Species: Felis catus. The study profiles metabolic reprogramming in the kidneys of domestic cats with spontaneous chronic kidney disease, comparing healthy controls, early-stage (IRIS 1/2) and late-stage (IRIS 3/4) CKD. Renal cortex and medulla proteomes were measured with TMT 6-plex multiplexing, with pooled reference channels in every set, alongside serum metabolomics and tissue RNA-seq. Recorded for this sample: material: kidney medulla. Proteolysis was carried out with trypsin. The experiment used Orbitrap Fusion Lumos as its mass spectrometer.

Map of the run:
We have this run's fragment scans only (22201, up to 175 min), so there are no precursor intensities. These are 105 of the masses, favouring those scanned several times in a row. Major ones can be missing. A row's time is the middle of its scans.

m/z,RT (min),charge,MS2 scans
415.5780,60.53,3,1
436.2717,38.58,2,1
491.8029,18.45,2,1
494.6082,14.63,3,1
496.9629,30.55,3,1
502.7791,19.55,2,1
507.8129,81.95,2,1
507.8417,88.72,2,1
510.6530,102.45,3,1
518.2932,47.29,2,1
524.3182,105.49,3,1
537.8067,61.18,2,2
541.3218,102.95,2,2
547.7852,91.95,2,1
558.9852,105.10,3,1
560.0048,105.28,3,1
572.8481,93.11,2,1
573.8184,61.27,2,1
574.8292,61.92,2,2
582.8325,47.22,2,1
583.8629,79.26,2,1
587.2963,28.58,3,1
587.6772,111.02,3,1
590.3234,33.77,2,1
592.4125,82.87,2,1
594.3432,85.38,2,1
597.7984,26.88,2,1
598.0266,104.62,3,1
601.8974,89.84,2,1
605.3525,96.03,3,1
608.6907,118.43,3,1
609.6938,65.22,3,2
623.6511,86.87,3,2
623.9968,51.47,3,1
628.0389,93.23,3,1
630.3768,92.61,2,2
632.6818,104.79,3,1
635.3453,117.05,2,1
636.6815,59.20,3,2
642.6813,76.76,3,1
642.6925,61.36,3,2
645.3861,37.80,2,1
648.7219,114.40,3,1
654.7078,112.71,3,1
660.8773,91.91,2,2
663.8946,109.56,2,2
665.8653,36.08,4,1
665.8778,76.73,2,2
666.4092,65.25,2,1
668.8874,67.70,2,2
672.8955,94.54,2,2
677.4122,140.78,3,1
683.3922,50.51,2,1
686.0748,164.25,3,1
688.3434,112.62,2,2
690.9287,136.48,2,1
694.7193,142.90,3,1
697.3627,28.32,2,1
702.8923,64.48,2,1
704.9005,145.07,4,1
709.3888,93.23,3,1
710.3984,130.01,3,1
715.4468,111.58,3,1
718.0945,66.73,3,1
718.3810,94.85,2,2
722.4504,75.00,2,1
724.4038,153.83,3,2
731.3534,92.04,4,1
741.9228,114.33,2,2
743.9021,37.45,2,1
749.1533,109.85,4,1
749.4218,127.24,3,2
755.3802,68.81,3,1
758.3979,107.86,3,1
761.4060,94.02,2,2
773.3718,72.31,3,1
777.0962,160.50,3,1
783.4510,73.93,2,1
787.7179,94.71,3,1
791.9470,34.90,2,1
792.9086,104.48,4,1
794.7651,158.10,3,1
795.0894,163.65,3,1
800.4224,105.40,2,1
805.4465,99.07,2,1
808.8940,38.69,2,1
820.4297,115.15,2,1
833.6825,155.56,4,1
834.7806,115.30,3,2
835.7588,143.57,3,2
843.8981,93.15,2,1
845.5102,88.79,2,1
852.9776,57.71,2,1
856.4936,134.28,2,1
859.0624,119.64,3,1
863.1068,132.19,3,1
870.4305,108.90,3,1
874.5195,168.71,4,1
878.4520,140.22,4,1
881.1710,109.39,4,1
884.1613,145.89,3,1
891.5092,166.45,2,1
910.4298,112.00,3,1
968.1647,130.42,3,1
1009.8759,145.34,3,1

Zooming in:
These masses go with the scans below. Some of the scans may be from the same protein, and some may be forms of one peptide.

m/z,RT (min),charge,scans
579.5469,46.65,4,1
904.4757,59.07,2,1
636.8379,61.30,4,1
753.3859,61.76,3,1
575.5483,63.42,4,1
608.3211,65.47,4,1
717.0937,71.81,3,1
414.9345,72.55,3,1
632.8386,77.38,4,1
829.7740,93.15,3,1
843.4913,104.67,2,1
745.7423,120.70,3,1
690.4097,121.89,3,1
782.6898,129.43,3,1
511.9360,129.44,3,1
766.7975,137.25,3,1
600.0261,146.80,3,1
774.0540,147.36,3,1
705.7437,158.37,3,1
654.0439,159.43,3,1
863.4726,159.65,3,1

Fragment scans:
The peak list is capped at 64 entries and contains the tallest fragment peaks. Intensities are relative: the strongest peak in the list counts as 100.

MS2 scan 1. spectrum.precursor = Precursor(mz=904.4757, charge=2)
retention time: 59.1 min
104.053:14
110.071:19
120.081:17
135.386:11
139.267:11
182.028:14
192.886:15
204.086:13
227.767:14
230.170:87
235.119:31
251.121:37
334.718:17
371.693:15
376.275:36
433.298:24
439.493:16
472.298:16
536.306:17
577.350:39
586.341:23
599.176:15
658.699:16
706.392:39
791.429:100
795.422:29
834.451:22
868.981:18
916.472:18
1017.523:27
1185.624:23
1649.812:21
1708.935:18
Call: [+229.1629]-LENC[+57.0215]GLTPASC[+57.0215]K[+229.1629]
Confidence: almost certain, 99%
Alternative assignments: nothing close
Protein: Ribonuclease inhibitor (RNH1, A0ABI7W5Q9)
Matched peaks: 230.170: cleaved tag, 376.275: y1+, 472.298: b2+, 536.306: y2+, 586.341: b3+, 791.429: y5+, 916.472: b6+, 1017.523: b7+, 1185.624: b9+

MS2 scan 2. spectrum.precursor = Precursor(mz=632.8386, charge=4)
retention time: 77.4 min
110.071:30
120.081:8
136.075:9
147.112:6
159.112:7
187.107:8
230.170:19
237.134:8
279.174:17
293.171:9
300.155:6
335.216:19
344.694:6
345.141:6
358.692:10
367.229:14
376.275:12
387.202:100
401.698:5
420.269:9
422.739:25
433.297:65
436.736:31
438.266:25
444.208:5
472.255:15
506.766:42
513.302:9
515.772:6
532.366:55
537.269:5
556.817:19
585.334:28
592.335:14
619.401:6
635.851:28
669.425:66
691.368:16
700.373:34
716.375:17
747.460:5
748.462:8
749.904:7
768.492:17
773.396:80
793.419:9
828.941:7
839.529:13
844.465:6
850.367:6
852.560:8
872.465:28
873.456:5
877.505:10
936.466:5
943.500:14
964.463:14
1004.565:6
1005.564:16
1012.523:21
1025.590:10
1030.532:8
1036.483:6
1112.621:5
Call: [+229.1629]-HAFMGVASVESASGEAVHVGK[+229.1629]
Confidence: almost certain, 99%
Alternative assignments: nothing close
Protein: Alpha-2-HS-glycoprotein (AHSG, A0ABI7YYG7)
Matched peaks: 110.071: imm. H, 120.081: imm. F, 159.112: SV-CO internal, 187.107: SV internal, 230.170: cleaved tag, 237.134: VH internal, 293.171: b3++, 300.155: EAV internal, 335.216: y4++, 345.141: ASGE internal, 358.692: b4++, 367.229: b1+, 376.275: y1+, 387.202: b5++, 420.269: y6++, 433.297: y2+, 436.736: b6++, 438.266: b2+, 472.255: b7++, 506.766: b8-H2O++, 513.302: y8++, 515.772: b8++, 532.366: y3+, 556.817: y9++, 585.334: b3+, 592.335: y10++, 635.851: y11++, 669.425: y4+, 691.368: y12-H2O++, 700.373: y12++, 716.375: b4+, 749.904: y13++, 768.492: y5+, 773.396: b5+, 793.419: y14++, 828.941: y15++, 839.529: y6+, 844.465: a6+, 872.465: b6+, 943.500: b7+, 1012.523: b8-H2O+, 1025.590: y8+, 1030.532: b8+, 1112.621: y9+

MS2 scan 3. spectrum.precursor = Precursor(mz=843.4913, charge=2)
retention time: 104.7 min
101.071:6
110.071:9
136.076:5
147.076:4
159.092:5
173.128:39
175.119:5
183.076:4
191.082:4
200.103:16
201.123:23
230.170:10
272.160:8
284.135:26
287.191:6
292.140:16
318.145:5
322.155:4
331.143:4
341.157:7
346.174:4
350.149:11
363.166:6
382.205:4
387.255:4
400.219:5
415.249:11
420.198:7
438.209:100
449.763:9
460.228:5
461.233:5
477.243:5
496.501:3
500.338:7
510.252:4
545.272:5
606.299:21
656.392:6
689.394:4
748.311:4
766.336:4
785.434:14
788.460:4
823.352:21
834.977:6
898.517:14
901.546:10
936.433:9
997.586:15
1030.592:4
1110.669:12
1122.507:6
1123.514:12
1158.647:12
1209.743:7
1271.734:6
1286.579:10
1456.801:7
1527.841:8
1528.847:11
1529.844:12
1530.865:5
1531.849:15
Call: [+229.1629]-GQIQEIVLVGGSTR
Confidence: almost certain, 99%
Alternative assignments: nothing close
Protein: a variant or close relative of Heat shock protein family A (Hsp70) member 8 (HSPA8, A0ABI7YYV4)
Matched peaks: 101.071: imm. Q, 175.119: y1+, 230.170: cleaved tag, 287.191: b1+, 346.174: y3-NH3+, 387.255: a2+, 415.249: b2+, 477.243: y5+, 500.338: a3+, 656.392: b4+, 689.394: y7+, 785.434: b5+, 788.460: y8+, 834.977: parent-NH3++, 898.517: b6+, 901.546: y9+, 997.586: b7+, 1030.592: y10+, 1110.669: b8+, 1158.647: y11+, 1209.743: b9+, 1271.734: y12+

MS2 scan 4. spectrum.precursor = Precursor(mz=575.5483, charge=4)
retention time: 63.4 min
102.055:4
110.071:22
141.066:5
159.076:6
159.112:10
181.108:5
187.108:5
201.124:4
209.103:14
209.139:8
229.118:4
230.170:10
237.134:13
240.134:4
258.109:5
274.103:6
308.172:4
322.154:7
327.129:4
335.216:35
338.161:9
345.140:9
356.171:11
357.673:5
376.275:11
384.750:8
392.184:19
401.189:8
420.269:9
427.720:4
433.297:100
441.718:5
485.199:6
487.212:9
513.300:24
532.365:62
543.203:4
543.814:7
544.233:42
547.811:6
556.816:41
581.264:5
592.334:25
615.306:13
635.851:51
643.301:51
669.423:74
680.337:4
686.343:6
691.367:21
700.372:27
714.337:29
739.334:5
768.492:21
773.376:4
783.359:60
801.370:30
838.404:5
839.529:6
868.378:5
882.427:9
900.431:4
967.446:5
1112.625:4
Relative to scan 2, this peptide measures about 229.16 Da lighter. Shared peaks include that scan's y6+, y6++, y8++, y9+, y9++, y10++, y11++ and y12++. Moved by the same mass: scan 2's b2+ to 209.103, b3+ to 356.171, b4+ to 487.212, b5+ to 544.233, b6+ to 643.301.
Call: HAFMGVASVESASGEAVHVGK[+229.1629]
Confidence: almost certain, 99%
Alternative assignments: nothing close
Protein: Alpha-2-HS-glycoprotein (AHSG, A0ABI7YYG7)
Matched peaks: 102.055: imm. E, 110.071: imm. H, 141.066: AS-H2O internal, 159.076: AS internal, 159.112: SV-CO internal, 181.108: a2+, 187.108: SV internal, 201.124: VE-CO internal, 209.103: b2+, 209.139: VH-CO internal, 229.118: VE internal, 230.170: cleaved tag, 237.134: VH internal, 258.109: GEA internal, 274.103: SGE internal, 308.172: AVH internal, 322.154: b6++, 335.216: y4++, 338.161: b3-H2O+, 345.140: ASGE internal, 356.171: b3+, 357.673: b7++, 376.275: y1+, 384.750: y5++, 392.184: b8-H2O++, 401.189: b8++, 420.269: y6++, 433.297: y2+, 441.718: b9-H2O++, 487.212: b4+, 513.300: y8++, 532.365: y3+, 544.233: b5+, 547.811: y9-H2O++, 556.816: y9++, 592.334: y10++, 615.306: a6+, 635.851: y11++, 643.301: b6+, 669.423: y4+, 686.343: a7+, 691.367: y12-H2O++, 700.372: y12++, 714.337: b7+, 768.492: y5+, 773.376: a8+, 783.359: b8-H2O+, 801.370: b8+, 839.529: y6+, 882.427: b9-H2O+, 900.431: b9+, 1112.625: y9+

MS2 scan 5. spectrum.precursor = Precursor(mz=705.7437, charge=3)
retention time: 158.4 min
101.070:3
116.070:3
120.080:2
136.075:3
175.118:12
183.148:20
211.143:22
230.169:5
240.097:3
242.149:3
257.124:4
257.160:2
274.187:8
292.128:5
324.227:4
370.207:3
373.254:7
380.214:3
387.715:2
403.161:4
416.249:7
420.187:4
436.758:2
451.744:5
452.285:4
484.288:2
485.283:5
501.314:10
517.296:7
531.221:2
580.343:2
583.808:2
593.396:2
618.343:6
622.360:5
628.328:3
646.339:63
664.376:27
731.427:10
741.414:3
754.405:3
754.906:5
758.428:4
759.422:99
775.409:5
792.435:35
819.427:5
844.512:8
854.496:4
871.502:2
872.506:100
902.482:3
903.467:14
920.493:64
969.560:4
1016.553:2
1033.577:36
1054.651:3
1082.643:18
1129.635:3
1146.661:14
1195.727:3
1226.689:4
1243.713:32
Call: [+229.1629]-WTELLPLIQQYQVVR
Confidence: almost certain, 99%
Alternative assignments: nothing close
Protein: Ribonuclease inhibitor (RNH1, A0ABI7W5Q9)
Matched peaks: 101.070: imm. Q, 136.075: imm. Y, 175.118: y1+, 183.148: LP-CO internal, 211.143: LP internal, 230.169: cleaved tag, 242.149: IQ internal, 257.124: QQ internal, 257.160: y2-NH3+, 274.187: y2+, 292.128: QY internal, 324.227: LLP internal, 370.207: IQQ internal, 373.254: y3+, 416.249: b1+, 420.187: QQY internal, 452.285: PLIQ internal, 484.288: y4-NH3+, 501.314: y4+, 517.296: b2+, 580.343: PLIQQ internal, 618.343: a3+, 622.360: y10++, 628.328: b3-H2O+, 646.339: b3+, 664.376: y5+, 731.427: a4+, 741.414: b4-H2O+, 759.422: b4+, 775.409: y6-NH3+, 792.435: y6+, 844.512: a5+, 854.496: b5-H2O+, 872.506: b5+, 903.467: y7-NH3+, 920.493: y7+, 969.560: b6+, 1016.553: y8-NH3+, 1033.577: y8+, 1054.651: a7+, 1082.643: b7+, 1129.635: y9-NH3+, 1146.661: y9+, 1195.727: b8+, 1226.689: y10-NH3+, 1243.713: y10+

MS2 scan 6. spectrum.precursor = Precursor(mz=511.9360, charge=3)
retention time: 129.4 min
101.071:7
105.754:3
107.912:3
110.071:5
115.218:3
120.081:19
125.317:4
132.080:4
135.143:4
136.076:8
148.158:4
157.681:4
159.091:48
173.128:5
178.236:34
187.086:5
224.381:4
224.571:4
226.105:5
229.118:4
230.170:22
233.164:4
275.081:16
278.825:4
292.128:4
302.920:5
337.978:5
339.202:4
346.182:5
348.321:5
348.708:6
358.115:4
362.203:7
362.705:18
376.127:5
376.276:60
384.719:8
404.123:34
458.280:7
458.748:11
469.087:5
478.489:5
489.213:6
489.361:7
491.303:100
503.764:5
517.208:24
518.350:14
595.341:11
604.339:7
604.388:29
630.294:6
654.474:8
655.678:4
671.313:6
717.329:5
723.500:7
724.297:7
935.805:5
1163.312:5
Call: C[+57.0215]NEIINWLDK[+229.1629]
Confidence: almost certain, 99%
Alternative assignments: nothing close
Protein: Heat shock protein family A (Hsp70) member 8 (HSPA8, A0ABI7YYV4)
Matched peaks: 159.091: imm. W, 229.118: LD internal, 230.170: cleaved tag, 275.081: b2+, 376.127: a3+, 376.276: y1+, 404.123: b3+, 489.213: a4+, 491.303: y2+, 517.208: b4+, 604.388: y3+, 630.294: b5+

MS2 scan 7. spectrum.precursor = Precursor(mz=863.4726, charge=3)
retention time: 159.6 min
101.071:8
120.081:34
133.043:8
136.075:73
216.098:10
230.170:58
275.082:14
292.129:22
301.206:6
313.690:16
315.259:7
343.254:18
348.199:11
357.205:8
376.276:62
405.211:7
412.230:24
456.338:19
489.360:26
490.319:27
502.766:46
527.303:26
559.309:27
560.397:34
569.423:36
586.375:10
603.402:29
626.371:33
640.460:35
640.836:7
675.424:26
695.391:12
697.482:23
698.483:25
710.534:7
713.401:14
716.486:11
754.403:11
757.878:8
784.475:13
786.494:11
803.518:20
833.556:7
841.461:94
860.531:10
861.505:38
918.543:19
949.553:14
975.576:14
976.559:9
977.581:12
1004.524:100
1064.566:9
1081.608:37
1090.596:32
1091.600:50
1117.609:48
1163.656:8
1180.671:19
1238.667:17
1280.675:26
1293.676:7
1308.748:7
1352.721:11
Call: [+229.1629]-APEVSQYIYQVYDSILK[+229.1629]N
Confidence: almost certain, 99%
Alternative assignments: nothing close
Protein: AP complex subunit beta (AP2B1, A0ABI7YT77)
Matched peaks: 101.071: imm. Q, 136.075: imm. Y, 216.098: SQ internal, 230.170: cleaved tag, 292.129: QY internal, 301.206: b1+, 405.211: QYI internal, 490.319: y2+, 527.303: b3+, 586.375: y3-NH3+, 603.402: y3+, 626.371: b4+, 695.391: b5-H2O+, 713.401: b5+, 716.486: y4+, 786.494: y5-NH3+, 803.518: y5+, 841.461: b6+, 918.543: y6+, 1004.524: b7+, 1081.608: y7+, 1117.609: b8+, 1163.656: y8-NH3+, 1180.671: y8+, 1280.675: b9+
Probable co-eluting peptide: [+229.1629]-LLLAGYDDFNC[+57.0215]NVWDALK[+229.1629], 3+, precursor 862.45. Ions: 376.276: y1+, 456.338: b2+, 489.360: y2+, 560.397: y3+, 569.423: b3+, 640.460: b4+, 675.424: y4+, 697.482: b5+, 861.505: y5+, 975.576: b7+, 1090.596: b8+

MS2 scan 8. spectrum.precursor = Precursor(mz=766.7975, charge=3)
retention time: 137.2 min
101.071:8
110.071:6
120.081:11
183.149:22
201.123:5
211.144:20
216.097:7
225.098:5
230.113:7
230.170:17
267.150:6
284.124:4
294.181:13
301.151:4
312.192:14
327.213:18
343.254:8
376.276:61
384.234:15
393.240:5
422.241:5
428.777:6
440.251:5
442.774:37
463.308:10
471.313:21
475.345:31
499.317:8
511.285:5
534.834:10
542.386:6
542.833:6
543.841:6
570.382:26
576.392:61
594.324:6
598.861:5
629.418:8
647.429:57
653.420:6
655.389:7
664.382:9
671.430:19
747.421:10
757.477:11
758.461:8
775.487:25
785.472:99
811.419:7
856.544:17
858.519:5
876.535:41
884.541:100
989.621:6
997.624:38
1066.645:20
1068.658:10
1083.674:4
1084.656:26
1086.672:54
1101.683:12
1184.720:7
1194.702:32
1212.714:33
Call: [+229.1629]-LQVTNVLSQPLTQATVK[+229.1629]
Confidence: almost certain, 99%
Alternative assignments: nothing close
Protein: Dolichyl-diphosphooligosaccharide--protein glycosyltransferase subunit 2 (RPN2, A0ABI8AH34)
Matched peaks: 101.071: imm. Q, 183.149: PL-CO internal, 201.123: VT internal, 211.144: PL internal, 216.097: TN internal, 230.113: TQ internal, 230.170: cleaved tag, 294.181: PLT-H2O internal, 301.151: TQA internal, 312.192: PLT internal, 343.254: b1+, 376.276: y1+, 440.251: QPLT internal, 471.313: b2+, 475.345: y2+, 511.285: PLTQA internal, 534.834: y8-H2O++, 542.386: a3+, 543.841: y8++, 570.382: b3+, 576.392: y3+, 598.861: y9-H2O++, 629.418: y4-H2O+, 647.429: y4+, 653.420: b4-H2O+, 671.430: b4+, 757.477: y5-H2O+, 758.461: y5-NH3+, 775.487: y5+, 785.472: b5+, 856.544: a6+, 858.519: y6-H2O+, 876.535: y6+, 884.541: b6+, 989.621: y7+, 997.624: b7+, 1066.645: b8-H2O+, 1068.658: y8-H2O+, 1084.656: b8+, 1086.672: y8+, 1184.720: a9+, 1194.702: b9-H2O+, 1212.714: b9+

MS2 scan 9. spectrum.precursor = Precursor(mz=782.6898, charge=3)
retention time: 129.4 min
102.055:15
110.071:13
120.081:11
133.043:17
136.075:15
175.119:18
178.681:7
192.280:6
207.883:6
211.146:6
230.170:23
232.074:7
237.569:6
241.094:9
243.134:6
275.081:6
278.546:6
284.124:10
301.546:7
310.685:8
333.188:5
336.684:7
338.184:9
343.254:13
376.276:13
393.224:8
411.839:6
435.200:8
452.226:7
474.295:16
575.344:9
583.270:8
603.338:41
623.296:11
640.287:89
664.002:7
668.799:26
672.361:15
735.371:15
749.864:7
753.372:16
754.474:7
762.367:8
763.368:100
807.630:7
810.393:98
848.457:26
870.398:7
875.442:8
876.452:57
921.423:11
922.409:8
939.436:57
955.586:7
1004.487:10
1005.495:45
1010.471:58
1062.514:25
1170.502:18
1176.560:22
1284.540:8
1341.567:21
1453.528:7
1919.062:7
Call: [+229.1629]-LMEC[+57.0215]LEGNC[+57.0215]AEGLGMNYR
Confidence: almost certain, 99%
Alternative assignments: nothing close
Protein: Prothrombin (F2, A0ABI7XSQ2)
Matched peaks: 102.055: imm. E, 133.043: imm. C(cam), 136.075: imm. Y, 175.119: y1+, 230.170: cleaved tag, 232.074: C[+57.0215]A internal, 243.134: LE internal, 275.081: NC[+57.0215] internal, 338.184: y2+, 343.254: b1+, 435.200: y3-NH3+, 452.226: y3+, 474.295: b2+, 575.344: a3+, 583.270: y4+, 603.338: b3+, 640.287: y5+, 735.371: a4+, 753.372: y6+, 763.368: b4+, 810.393: y7+, 848.457: a5+, 876.452: b5+, 921.423: y8-H2O+, 922.409: y8-NH3+, 939.436: y8+, 1005.495: b6+, 1010.471: y9+, 1062.514: b7+, 1170.502: y10+, 1176.560: b8+, 1284.540: y11+, 1341.567: y12+

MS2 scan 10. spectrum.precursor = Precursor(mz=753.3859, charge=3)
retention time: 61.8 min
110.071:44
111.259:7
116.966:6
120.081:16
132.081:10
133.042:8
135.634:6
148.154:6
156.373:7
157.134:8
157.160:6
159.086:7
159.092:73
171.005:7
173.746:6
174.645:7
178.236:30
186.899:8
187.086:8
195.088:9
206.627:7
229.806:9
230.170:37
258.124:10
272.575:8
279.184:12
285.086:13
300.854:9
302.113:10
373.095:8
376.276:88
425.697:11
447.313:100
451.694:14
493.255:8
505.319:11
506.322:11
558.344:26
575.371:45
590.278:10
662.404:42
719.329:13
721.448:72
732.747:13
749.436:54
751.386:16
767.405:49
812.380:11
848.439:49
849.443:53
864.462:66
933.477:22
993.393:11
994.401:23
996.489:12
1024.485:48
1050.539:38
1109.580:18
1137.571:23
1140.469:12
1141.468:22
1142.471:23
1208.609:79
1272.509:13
Call: LAVTTHGSPC[+57.0215]LAWDSSQAK[+229.1629]
Confidence: almost certain, 99%
Alternative assignments: nothing close
Protein: Prothrombin (F2, A0ABI7XSQ2)
Matched peaks: 110.071: imm. H, 133.042: imm. C(cam), 157.134: a2+, 159.092: imm. W, 195.088: HG internal, 230.170: cleaved tag, 258.124: AW internal, 302.113: WD internal, 376.276: y1+, 447.313: y2+, 558.344: y3-NH3+, 575.371: y3+, 662.404: y4+, 749.436: y5+, 767.405: b8+, 864.462: b9+, 996.489: a10+, 1024.485: b10+, 1050.539: y7+, 1109.580: a11+, 1137.571: b11+, 1208.609: b12+

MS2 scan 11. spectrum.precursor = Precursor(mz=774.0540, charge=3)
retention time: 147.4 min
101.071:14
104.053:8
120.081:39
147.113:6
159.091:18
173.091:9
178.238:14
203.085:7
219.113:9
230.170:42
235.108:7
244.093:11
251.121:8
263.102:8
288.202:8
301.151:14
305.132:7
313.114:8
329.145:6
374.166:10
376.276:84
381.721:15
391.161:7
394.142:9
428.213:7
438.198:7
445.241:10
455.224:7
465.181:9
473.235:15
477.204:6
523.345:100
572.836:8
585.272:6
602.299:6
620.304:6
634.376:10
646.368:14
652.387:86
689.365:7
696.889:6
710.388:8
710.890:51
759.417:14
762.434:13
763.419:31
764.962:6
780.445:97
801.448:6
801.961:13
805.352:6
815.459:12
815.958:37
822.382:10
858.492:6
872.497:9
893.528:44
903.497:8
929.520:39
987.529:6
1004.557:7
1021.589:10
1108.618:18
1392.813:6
Call: ATSNVFAMFDQSQIQEFK[+229.1629]
Confidence: almost certain, 99%
Alternative assignments: nothing close
Protein: EF-hand domain-containing protein (COX11, A0ABI7WII9)
Matched peaks: 101.071: imm. Q, 104.053: imm. M, 120.081: imm. F, 173.091: b2+, 203.085: AM internal, 219.113: FA internal, 230.170: cleaved tag, 235.108: FD-CO internal, 244.093: DQ internal, 263.102: FD internal, 301.151: SNV internal, 374.166: b4+, 376.276: y1+, 381.721: y4-H2O++, 391.161: FDQ internal, 394.142: MFD internal, 445.241: a5+, 455.224: b5-H2O+, 465.181: AMFD internal, 473.235: b5+, 523.345: y2+, 602.299: b6-H2O+, 620.304: b6+, 634.376: y3-H2O+, 652.387: y3+, 762.434: y4-H2O+, 763.419: y4-NH3+, 780.445: y4+, 805.352: b8-NH3+, 822.382: b8+, 893.528: y5+, 1004.557: y6-NH3+, 1021.589: y6+, 1108.618: y7+

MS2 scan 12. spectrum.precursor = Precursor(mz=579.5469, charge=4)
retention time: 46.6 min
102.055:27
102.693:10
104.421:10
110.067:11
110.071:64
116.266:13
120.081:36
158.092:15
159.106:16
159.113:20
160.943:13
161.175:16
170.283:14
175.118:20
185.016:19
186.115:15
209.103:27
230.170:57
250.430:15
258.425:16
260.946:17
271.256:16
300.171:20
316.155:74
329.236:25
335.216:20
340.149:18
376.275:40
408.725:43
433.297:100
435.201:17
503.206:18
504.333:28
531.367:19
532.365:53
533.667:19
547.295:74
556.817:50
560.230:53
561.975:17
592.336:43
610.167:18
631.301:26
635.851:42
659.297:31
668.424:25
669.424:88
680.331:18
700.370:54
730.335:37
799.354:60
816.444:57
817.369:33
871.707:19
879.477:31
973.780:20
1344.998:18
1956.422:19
Compared with scan 4, the neutral mass is about 15.99 Da heavier. Shared peaks include scan 4's y2+, y3+, y4+, y4++, y9++, y10++, y11++ and y12++. Shifted by that mass: that scan's b4+ to 503.206, b5+ to 560.230, b6+ to 659.297, b7+ to 730.335, b8+ to 817.369.
Call: HAFM[+15.9949]GVASVESASGEAVHVGK[+229.1629]
Confidence: almost certain, 99%
Alternative assignments: nothing close
Protein: Alpha-2-HS-glycoprotein (AHSG, A0ABI7YYG7)
Matched peaks: 102.055: imm. E, 110.071: imm. H, 120.081: imm. F, 209.103: b2+, 230.170: cleaved tag, 335.216: y4++, 376.275: y1+, 433.297: y2+, 503.206: b4+, 532.365: y3+, 556.817: y9++, 560.230: b5+, 592.336: y10++, 631.301: a6+, 635.851: y11++, 659.297: b6+, 669.424: y4+, 700.370: y12++, 730.335: b7+, 799.354: b8-H2O+, 817.369: b8+

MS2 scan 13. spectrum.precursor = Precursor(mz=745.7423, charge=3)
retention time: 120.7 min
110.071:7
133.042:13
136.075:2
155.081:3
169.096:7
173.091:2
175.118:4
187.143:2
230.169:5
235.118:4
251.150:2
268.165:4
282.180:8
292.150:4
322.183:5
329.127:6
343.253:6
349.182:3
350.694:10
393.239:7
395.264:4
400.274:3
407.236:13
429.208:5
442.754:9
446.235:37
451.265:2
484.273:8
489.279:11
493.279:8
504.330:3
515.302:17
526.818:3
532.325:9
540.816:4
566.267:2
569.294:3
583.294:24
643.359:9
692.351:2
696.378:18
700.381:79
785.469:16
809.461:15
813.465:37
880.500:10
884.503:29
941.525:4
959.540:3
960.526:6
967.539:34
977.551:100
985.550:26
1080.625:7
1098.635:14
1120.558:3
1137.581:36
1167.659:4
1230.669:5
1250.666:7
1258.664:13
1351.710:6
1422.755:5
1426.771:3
Call: [+229.1629]-LGDQGIATLC[+57.0215]PALLHPSSR
Confidence: almost certain, 99%
Alternative assignments: nothing close
Protein: Ribonuclease inhibitor (RNH1, A0ABI7W5Q9)
Matched peaks: 110.071: imm. H, 133.042: imm. C(cam), 155.081: AT-H2O internal, 169.096: PA internal, 173.091: AT internal, 175.118: y1+, 230.169: cleaved tag, 235.118: HP internal, 251.150: LH internal, 282.180: PAL internal, 292.150: y5++, 329.127: C[+57.0215]PA internal, 343.253: b1+, 349.182: y3+, 395.264: PALL internal, 400.274: b2+, 429.208: y4-NH3+, 446.235: y4+, 489.279: y9++, 515.302: b3+, 532.325: PALLH internal, 566.267: y5-NH3+, 569.294: y10++, 583.294: y5+, 643.359: b4+, 696.378: y6+, 700.381: b5+, 785.469: a6+, 809.461: y7+, 813.465: b6+, 880.500: y8+, 884.503: b7+, 959.540: y9-H2O+, 960.526: y9-NH3+, 967.539: b8-H2O+, 977.551: y9+, 985.550: b8+, 1080.625: b9-H2O+, 1098.635: b9+, 1120.558: y10-NH3+, 1137.581: y10+, 1230.669: a10+, 1250.666: y11+, 1258.664: b10+, 1351.710: y12+, 1422.755: y13+

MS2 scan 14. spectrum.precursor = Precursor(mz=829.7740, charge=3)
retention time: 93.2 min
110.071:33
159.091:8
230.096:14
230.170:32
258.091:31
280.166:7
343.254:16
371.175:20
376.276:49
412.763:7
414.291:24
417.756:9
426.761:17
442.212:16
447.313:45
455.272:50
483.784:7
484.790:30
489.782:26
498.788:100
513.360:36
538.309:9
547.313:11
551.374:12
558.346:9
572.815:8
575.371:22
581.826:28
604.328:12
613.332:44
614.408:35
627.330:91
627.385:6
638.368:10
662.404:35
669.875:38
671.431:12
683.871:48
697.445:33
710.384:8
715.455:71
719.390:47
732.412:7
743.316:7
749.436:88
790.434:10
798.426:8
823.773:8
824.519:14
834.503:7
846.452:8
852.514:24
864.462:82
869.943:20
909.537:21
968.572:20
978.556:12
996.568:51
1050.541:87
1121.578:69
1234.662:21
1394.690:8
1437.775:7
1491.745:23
Against scan 10, this peptide measures about 229.16 Da heavier. Recurring here: scan 10's y1+, y2+, y3+, y4+, y5+ and y7+. Moved by the same mass: scan 10's b8+ to 996.568, b12+ to 1437.775.
Call: [+229.1629]-LAVTTHGSPC[+57.0215]LAWDSSQAK[+229.1629]
Confidence: almost certain, 99%
Alternative assignments: nothing close
Protein: Prothrombin (F2, A0ABI7XSQ2)
Matched peaks: 110.071: imm. H, 159.091: imm. W, 230.096: PC[+57.0215]-CO internal, 230.170: cleaved tag, 258.091: PC[+57.0215] internal, 343.254: b1+, 371.175: PC[+57.0215]L internal, 376.276: y1+, 414.291: b2+, 417.756: b6-H2O++, 426.761: b6++, 442.212: PC[+57.0215]LA internal, 447.313: y2+, 455.272: b7++, 489.782: b8-H2O++, 498.788: b8++, 513.360: b3+, 538.309: b9-H2O++, 547.313: b9++, 558.346: y3-NH3+, 575.371: y3+, 614.408: b4+, 627.330: b10++, 662.404: y4+, 683.871: b11++, 697.445: b5-H2O+, 710.384: b12-H2O++, 715.455: b5+, 719.390: b12++, 732.412: y5-NH3+, 743.316: PC[+57.0215]LAWD internal, 749.436: y5+, 823.773: parent-H2O+++, 824.519: a6+, 834.503: b6-H2O+, 846.452: y6-H2O+, 852.514: b6+, 864.462: y6+, 869.943: b14++, 909.537: b7+, 968.572: a8+, 978.556: b8-H2O+, 996.568: b8+, 1050.541: y7+, 1121.578: y8+, 1234.662: y9+, 1394.690: y10+, 1437.775: b12+, 1491.745: y11+

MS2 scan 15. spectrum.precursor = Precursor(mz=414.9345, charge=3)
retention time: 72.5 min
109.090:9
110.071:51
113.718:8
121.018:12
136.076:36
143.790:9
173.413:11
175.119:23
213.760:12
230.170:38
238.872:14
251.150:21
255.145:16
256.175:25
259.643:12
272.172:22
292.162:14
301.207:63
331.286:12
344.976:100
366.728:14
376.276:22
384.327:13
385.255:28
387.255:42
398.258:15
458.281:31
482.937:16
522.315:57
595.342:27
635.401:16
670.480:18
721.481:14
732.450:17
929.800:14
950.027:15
Call: [+229.1629]-ALPPLHLPR
Confidence: almost certain, 98%
Alternative assignments: nothing close
Protein: Vasorin (VASN, A0ABI7WIP7)
Matched peaks: 110.071: imm. H, 175.119: y1+, 230.170: cleaved tag, 255.145: y2-NH3+, 272.172: y2+, 301.207: b1+, 366.728: y6++, 385.255: y3+, 522.315: y4+, 635.401: y5+, 721.481: b5+, 732.450: y6+

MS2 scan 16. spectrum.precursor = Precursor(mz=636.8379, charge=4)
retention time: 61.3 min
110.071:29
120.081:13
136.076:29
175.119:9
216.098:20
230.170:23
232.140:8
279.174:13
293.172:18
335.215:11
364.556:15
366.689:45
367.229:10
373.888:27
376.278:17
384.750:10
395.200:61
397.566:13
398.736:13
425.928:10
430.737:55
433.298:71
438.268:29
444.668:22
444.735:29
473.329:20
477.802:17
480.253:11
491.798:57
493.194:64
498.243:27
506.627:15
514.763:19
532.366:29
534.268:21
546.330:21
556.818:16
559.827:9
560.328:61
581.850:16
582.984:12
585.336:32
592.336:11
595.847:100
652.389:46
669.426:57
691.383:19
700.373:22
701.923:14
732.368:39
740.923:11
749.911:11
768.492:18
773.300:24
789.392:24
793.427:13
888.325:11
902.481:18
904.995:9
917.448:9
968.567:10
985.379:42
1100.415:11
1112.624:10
Relative to scan 12, the neutral mass is about 229.16 Da heavier. The peaks in common include that scan's y1+, y2+, y3+, y4+, y4++, y9++, y10++ and y12++. Shifted by that mass: scan 12's b2+ to 438.268, b4+ to 732.368, b5+ to 789.392.
Call: [+229.1629]-HAFM[+15.9949]GVASVESASGEAVHVGK[+229.1629]
Confidence: almost certain, 99%
Alternative assignments: nothing close
Protein: Alpha-2-HS-glycoprotein (AHSG, A0ABI7YYG7)
Matched peaks: 110.071: imm. H, 120.081: imm. F, 216.098: ASG internal, 230.170: cleaved tag, 293.172: b3++, 335.215: y4++, 366.689: b4++, 367.229: b1+, 376.278: y1+, 384.750: y5++, 395.200: b5++, 433.298: y2+, 438.268: b2+, 444.735: b6++, 480.253: b7++, 514.763: b8-H2O++, 532.366: y3+, 556.818: y9++, 585.336: b3+, 592.336: y10++, 669.426: y4+, 700.373: y12++, 732.368: b4+, 749.911: y13++, 768.492: y5+, 789.392: b5+, 793.427: y14++, 968.567: y7+, 1112.624: y9+

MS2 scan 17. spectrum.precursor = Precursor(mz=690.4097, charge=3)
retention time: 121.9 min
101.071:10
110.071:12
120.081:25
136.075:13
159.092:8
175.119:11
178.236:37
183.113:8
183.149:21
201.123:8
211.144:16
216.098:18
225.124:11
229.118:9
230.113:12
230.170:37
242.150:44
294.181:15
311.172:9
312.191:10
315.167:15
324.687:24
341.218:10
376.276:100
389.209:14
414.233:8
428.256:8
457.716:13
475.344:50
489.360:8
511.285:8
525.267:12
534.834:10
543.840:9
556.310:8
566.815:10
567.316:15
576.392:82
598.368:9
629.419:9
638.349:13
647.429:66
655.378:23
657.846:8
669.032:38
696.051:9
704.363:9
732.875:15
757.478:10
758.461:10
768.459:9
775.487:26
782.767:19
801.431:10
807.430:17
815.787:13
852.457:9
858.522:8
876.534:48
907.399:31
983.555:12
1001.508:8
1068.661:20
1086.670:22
Relative to scan 8, the neutral mass is about 229.16 Da lighter. Recurring here: that scan's y1+, y2+, y3+, y4+, y5+, y6+, y8+ and y8++. Shifted by that mass: scan 8's b2+ to 242.150, b3+ to 341.218, b5+ to 556.310, b6+ to 655.378, b7+ to 768.459.
Call: LQVTNVLSQPLTQATVK[+229.1629]
Confidence: almost certain, 99%
Alternative assignments: nothing close
Protein: Dolichyl-diphosphooligosaccharide--protein glycosyltransferase subunit 2 (RPN2, A0ABI8AH34)
Matched peaks: 101.071: imm. Q, 183.113: VT-H2O internal, 183.149: PL-CO internal, 201.123: VT internal, 211.144: PL internal, 216.098: TN internal, 225.124: b2-NH3+, 230.113: TQ internal, 230.170: cleaved tag, 242.150: b2+, 294.181: PLT-H2O internal, 312.191: PLT internal, 315.167: VTN internal, 341.218: b3+, 376.276: y1+, 414.233: VTNV internal, 475.344: y2+, 511.285: PLTQA internal, 534.834: y8-H2O++, 543.840: y8++, 556.310: b5+, 576.392: y3+, 629.419: y4-H2O+, 638.349: b6-NH3+, 647.429: y4+, 655.378: b6+, 757.478: y5-H2O+, 758.461: y5-NH3+, 768.459: b7+, 775.487: y5+, 858.522: y6-H2O+, 876.534: y6+, 983.555: b9+, 1068.661: y8-H2O+, 1086.670: y8+

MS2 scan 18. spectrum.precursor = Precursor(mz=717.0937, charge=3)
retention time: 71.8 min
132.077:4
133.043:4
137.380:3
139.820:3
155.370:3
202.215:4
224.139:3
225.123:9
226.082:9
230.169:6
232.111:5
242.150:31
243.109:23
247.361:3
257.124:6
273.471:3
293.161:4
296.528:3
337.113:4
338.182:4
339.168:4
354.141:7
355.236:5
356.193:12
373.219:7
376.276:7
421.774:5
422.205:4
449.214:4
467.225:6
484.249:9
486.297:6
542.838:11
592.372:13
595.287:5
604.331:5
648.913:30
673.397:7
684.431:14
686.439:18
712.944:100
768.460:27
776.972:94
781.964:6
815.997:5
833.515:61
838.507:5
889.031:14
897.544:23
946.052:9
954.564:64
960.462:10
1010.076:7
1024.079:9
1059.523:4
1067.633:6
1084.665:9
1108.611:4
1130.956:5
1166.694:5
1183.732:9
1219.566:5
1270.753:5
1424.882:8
Call: LQNQLQGAIVIERPNVK[+229.1629]
Confidence: almost certain, 99%
Alternative assignments: nothing close
Protein: vesicle-fusing ATPase (VPS4B, A0ABI7X8V3)
Matched peaks: 224.139: b2-H2O+, 225.123: b2-NH3+, 230.169: cleaved tag, 242.150: b2+, 243.109: QN internal, 257.124: QGA internal, 338.182: b3-H2O+, 339.168: b3-NH3+, 356.193: b3+, 376.276: y1+, 421.774: y5++, 467.225: b4-NH3+, 484.249: b4+, 486.297: y6++, 542.838: y7++, 592.372: y8++, 648.913: y9++, 684.431: y10++, 686.439: y4+, 712.944: y11++, 768.460: y12-NH3++, 776.972: y12++, 833.515: y13++, 889.031: y14-NH3++, 897.544: y14++, 946.052: y15-NH3++, 954.564: y15++, 1010.076: y16-NH3++, 1067.633: y7-NH3+, 1084.665: y7+, 1183.732: y8+, 1424.882: y11+

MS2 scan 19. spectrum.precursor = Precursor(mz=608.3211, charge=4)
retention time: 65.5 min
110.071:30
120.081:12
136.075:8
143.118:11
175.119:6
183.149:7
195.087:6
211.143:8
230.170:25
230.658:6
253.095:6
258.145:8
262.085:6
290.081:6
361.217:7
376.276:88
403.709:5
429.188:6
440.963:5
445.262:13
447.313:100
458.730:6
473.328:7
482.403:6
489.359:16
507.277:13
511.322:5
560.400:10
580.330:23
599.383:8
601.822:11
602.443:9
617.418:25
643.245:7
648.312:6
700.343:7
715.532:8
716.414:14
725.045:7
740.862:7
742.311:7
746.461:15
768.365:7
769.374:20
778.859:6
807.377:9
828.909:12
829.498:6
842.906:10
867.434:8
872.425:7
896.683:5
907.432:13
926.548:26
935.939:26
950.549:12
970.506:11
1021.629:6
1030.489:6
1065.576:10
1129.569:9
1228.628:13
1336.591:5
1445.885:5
Call: SGISQGHTVYVVHDGFEGLAK[+229.1629]
Confidence: almost certain, 99%
Alternative assignments: nothing close
Protein: ATP-dependent 6-phosphofructokinase (PFKL, A0ABI7XWV2)
Matched peaks: 110.071: imm. H, 120.081: imm. F, 136.075: imm. Y, 195.087: GH internal, 230.170: cleaved tag, 253.095: HD internal, 258.145: b3+, 376.276: y1+, 447.313: y2+, 560.400: y3+, 601.822: y9++, 617.418: y4+, 725.045: y18+++, 740.862: b14++, 746.461: y5+, 768.365: b8+, 769.374: b15++, 842.906: b16++, 867.434: b9+, 907.432: b17++, 935.939: b18++, 950.549: y7+, 970.506: y16-H2O++, 1030.489: b10+, 1065.576: y8+, 1129.569: b11+, 1228.628: b12+

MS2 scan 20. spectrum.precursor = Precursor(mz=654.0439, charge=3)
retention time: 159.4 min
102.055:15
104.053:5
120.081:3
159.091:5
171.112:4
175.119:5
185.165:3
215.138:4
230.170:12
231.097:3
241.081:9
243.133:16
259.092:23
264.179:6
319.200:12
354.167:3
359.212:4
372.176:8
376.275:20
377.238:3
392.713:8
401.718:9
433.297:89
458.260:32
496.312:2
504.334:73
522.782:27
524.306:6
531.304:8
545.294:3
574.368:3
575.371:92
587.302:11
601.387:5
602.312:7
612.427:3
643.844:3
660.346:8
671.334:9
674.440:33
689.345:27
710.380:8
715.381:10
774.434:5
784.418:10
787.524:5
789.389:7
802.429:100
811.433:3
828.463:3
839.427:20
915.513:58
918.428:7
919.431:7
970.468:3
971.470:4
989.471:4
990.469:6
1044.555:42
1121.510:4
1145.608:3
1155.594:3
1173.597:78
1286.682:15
Call: [+229.1629]-EWGSLLEELVAAGK[+229.1629]
Confidence: almost certain, 99%
Alternative assignments: nothing close
Protein: ATP-dependent 6-phosphofructokinase (PFKL, A0ABI7XWV2)
Matched peaks: 102.055: imm. E, 159.091: imm. W, 171.112: VA internal, 215.138: LE-CO internal, 230.170: cleaved tag, 231.097: EE-CO internal, 241.081: EE-H2O internal, 243.133: LE internal, 259.092: EE internal, 354.167: LEE-H2O internal, 359.212: b1+, 372.176: LEE internal, 376.275: y1+, 433.297: y2+, 504.334: y3+, 545.294: b2+, 575.371: y4+, 602.312: b3+, 671.334: b4-H2O+, 674.440: y5+, 689.345: b4+, 774.434: a5+, 784.418: b5-H2O+, 787.524: y6+, 802.429: b5+, 915.513: b6+, 1044.555: b7+, 1145.608: a8+, 1155.594: b8-H2O+, 1173.597: b8+, 1286.682: b9+
Probable co-eluting peptide: [+229.1629]-FFWEMAEEEGWIR, 3+, precursor 653.65. Ions: 175.119: y1+, 524.306: b2+, 531.304: y4+, 660.346: y5+, 789.389: y6+, 839.427: b4+, 918.428: y7+, 970.468: b5+, 989.471: y8+

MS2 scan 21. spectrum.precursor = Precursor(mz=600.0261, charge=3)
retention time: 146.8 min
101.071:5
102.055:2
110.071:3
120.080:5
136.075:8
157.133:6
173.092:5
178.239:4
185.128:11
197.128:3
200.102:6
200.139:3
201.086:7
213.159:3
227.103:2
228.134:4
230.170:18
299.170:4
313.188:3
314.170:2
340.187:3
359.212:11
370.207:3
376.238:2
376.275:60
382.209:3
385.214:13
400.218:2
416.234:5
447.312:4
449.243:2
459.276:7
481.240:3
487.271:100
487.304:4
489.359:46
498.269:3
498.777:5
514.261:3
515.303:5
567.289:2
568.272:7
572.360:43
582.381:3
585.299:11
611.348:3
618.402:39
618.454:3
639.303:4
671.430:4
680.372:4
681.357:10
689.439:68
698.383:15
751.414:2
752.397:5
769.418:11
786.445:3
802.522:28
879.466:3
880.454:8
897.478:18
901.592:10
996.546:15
Call: LASQANIAQVLAELK[+229.1629]
Confidence: almost certain, 98%
Alternative assignments: nothing close
Protein: AP complex subunit beta (AP2B1, A0ABI7YT77)
Matched peaks: 101.071: imm. Q, 102.055: imm. E, 157.133: a2+, 173.092: AE-CO internal, 185.128: b2+, 200.102: QA internal, 200.139: NI-CO internal, 201.086: AE internal, 213.159: VL internal, 228.134: NI internal, 230.170: cleaved tag, 299.170: ANI internal, 313.188: IAQ internal, 314.170: LAE internal, 370.207: ANIA internal, 376.275: y1+, 382.209: b4-H2O+, 400.218: b4+, 489.359: y2+, 567.289: b6-H2O+, 568.272: b6-NH3+, 585.299: b6+, 618.402: y3+, 671.430: y4-H2O+, 680.372: b7-H2O+, 681.357: b7-NH3+, 689.439: y4+, 698.383: b7+, 751.414: b8-H2O+, 752.397: b8-NH3+, 769.418: b8+, 802.522: y5+, 879.466: b9-H2O+, 880.454: b9-NH3+, 897.478: b9+, 901.592: y6+, 996.546: b10+

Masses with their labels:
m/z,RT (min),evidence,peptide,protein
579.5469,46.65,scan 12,HAFM[+15.9949]GVASVESASGEAVHVGK[+229.1629],AHSG
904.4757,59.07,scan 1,[+229.1629]-LENC[+57.0215]GLTPASC[+57.0215]K[+229.1629],RNH1
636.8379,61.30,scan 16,[+229.1629]-HAFM[+15.9949]GVASVESASGEAVHVGK[+229.1629],AHSG
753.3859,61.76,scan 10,LAVTTHGSPC[+57.0215]LAWDSSQAK[+229.1629],Prothrombin (A0ABI7XSQ2)
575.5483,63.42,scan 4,HAFMGVASVESASGEAVHVGK[+229.1629],AHSG
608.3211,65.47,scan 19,SGISQGHTVYVVHDGFEGLAK[+229.1629],PFKL
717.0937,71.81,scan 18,LQNQLQGAIVIERPNVK[+229.1629],VPS4B
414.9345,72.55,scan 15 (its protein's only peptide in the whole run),[+229.1629]-ALPPLHLPR,VASN (rests on one peptide)
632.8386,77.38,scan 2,[+229.1629]-HAFMGVASVESASGEAVHVGK[+229.1629],AHSG
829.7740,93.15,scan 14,[+229.1629]-LAVTTHGSPC[+57.0215]LAWDSSQAK[+229.1629],Prothrombin (A0ABI7XSQ2)
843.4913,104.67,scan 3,[+229.1629]-GQIQEIVLVGGSTR,a variant or close relative of HSPA8
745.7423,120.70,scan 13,[+229.1629]-LGDQGIATLC[+57.0215]PALLHPSSR,RNH1
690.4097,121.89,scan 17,LQVTNVLSQPLTQATVK[+229.1629],RPN2
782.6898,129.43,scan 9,[+229.1629]-LMEC[+57.0215]LEGNC[+57.0215]AEGLGMNYR,Prothrombin (A0ABI7XSQ2)
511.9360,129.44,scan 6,C[+57.0215]NEIINWLDK[+229.1629],HSPA8
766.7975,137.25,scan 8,[+229.1629]-LQVTNVLSQPLTQATVK[+229.1629],RPN2
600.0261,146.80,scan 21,LASQANIAQVLAELK[+229.1629],AP2B1
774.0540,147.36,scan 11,ATSNVFAMFDQSQIQEFK[+229.1629],COX11
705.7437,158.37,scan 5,[+229.1629]-WTELLPLIQQYQVVR,RNH1
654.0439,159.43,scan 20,[+229.1629]-EWGSLLEELVAAGK[+229.1629],PFKL
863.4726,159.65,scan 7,[+229.1629]-APEVSQYIYQVYDSILK[+229.1629]N,AP2B1

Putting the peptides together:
- Scans 1, 5 and 13: 3 peptides of Ribonuclease inhibitor (RNH1, A0ABI7W5Q9). These scans cover residues 58-72, 244-255 and 277-295 of its 499 residues.
- Scans 3 and 6: 2 peptides of Heat shock protein family A (Hsp70) member 8 (HSPA8, A0ABI7YYV4) or of its close relatives.
- Scans 7 and 21: 2 peptides of AP complex subunit beta (AP2B1, A0ABI7YT77). These scans cover residues 345-359 and 934-951 of its 951 residues.
- Scans 9, 10 and 14: 2 peptides of Prothrombin (F2, A0ABI7XSQ2). These scans cover residues 101-118 and 226-244 of its 622 residues.
- Scans 19 and 20: 2 peptides of ATP-dependent 6-phosphofructokinase (PFKL, A0ABI7XWV2). These scans cover residues 131-144 and 424-444 of its 817 residues.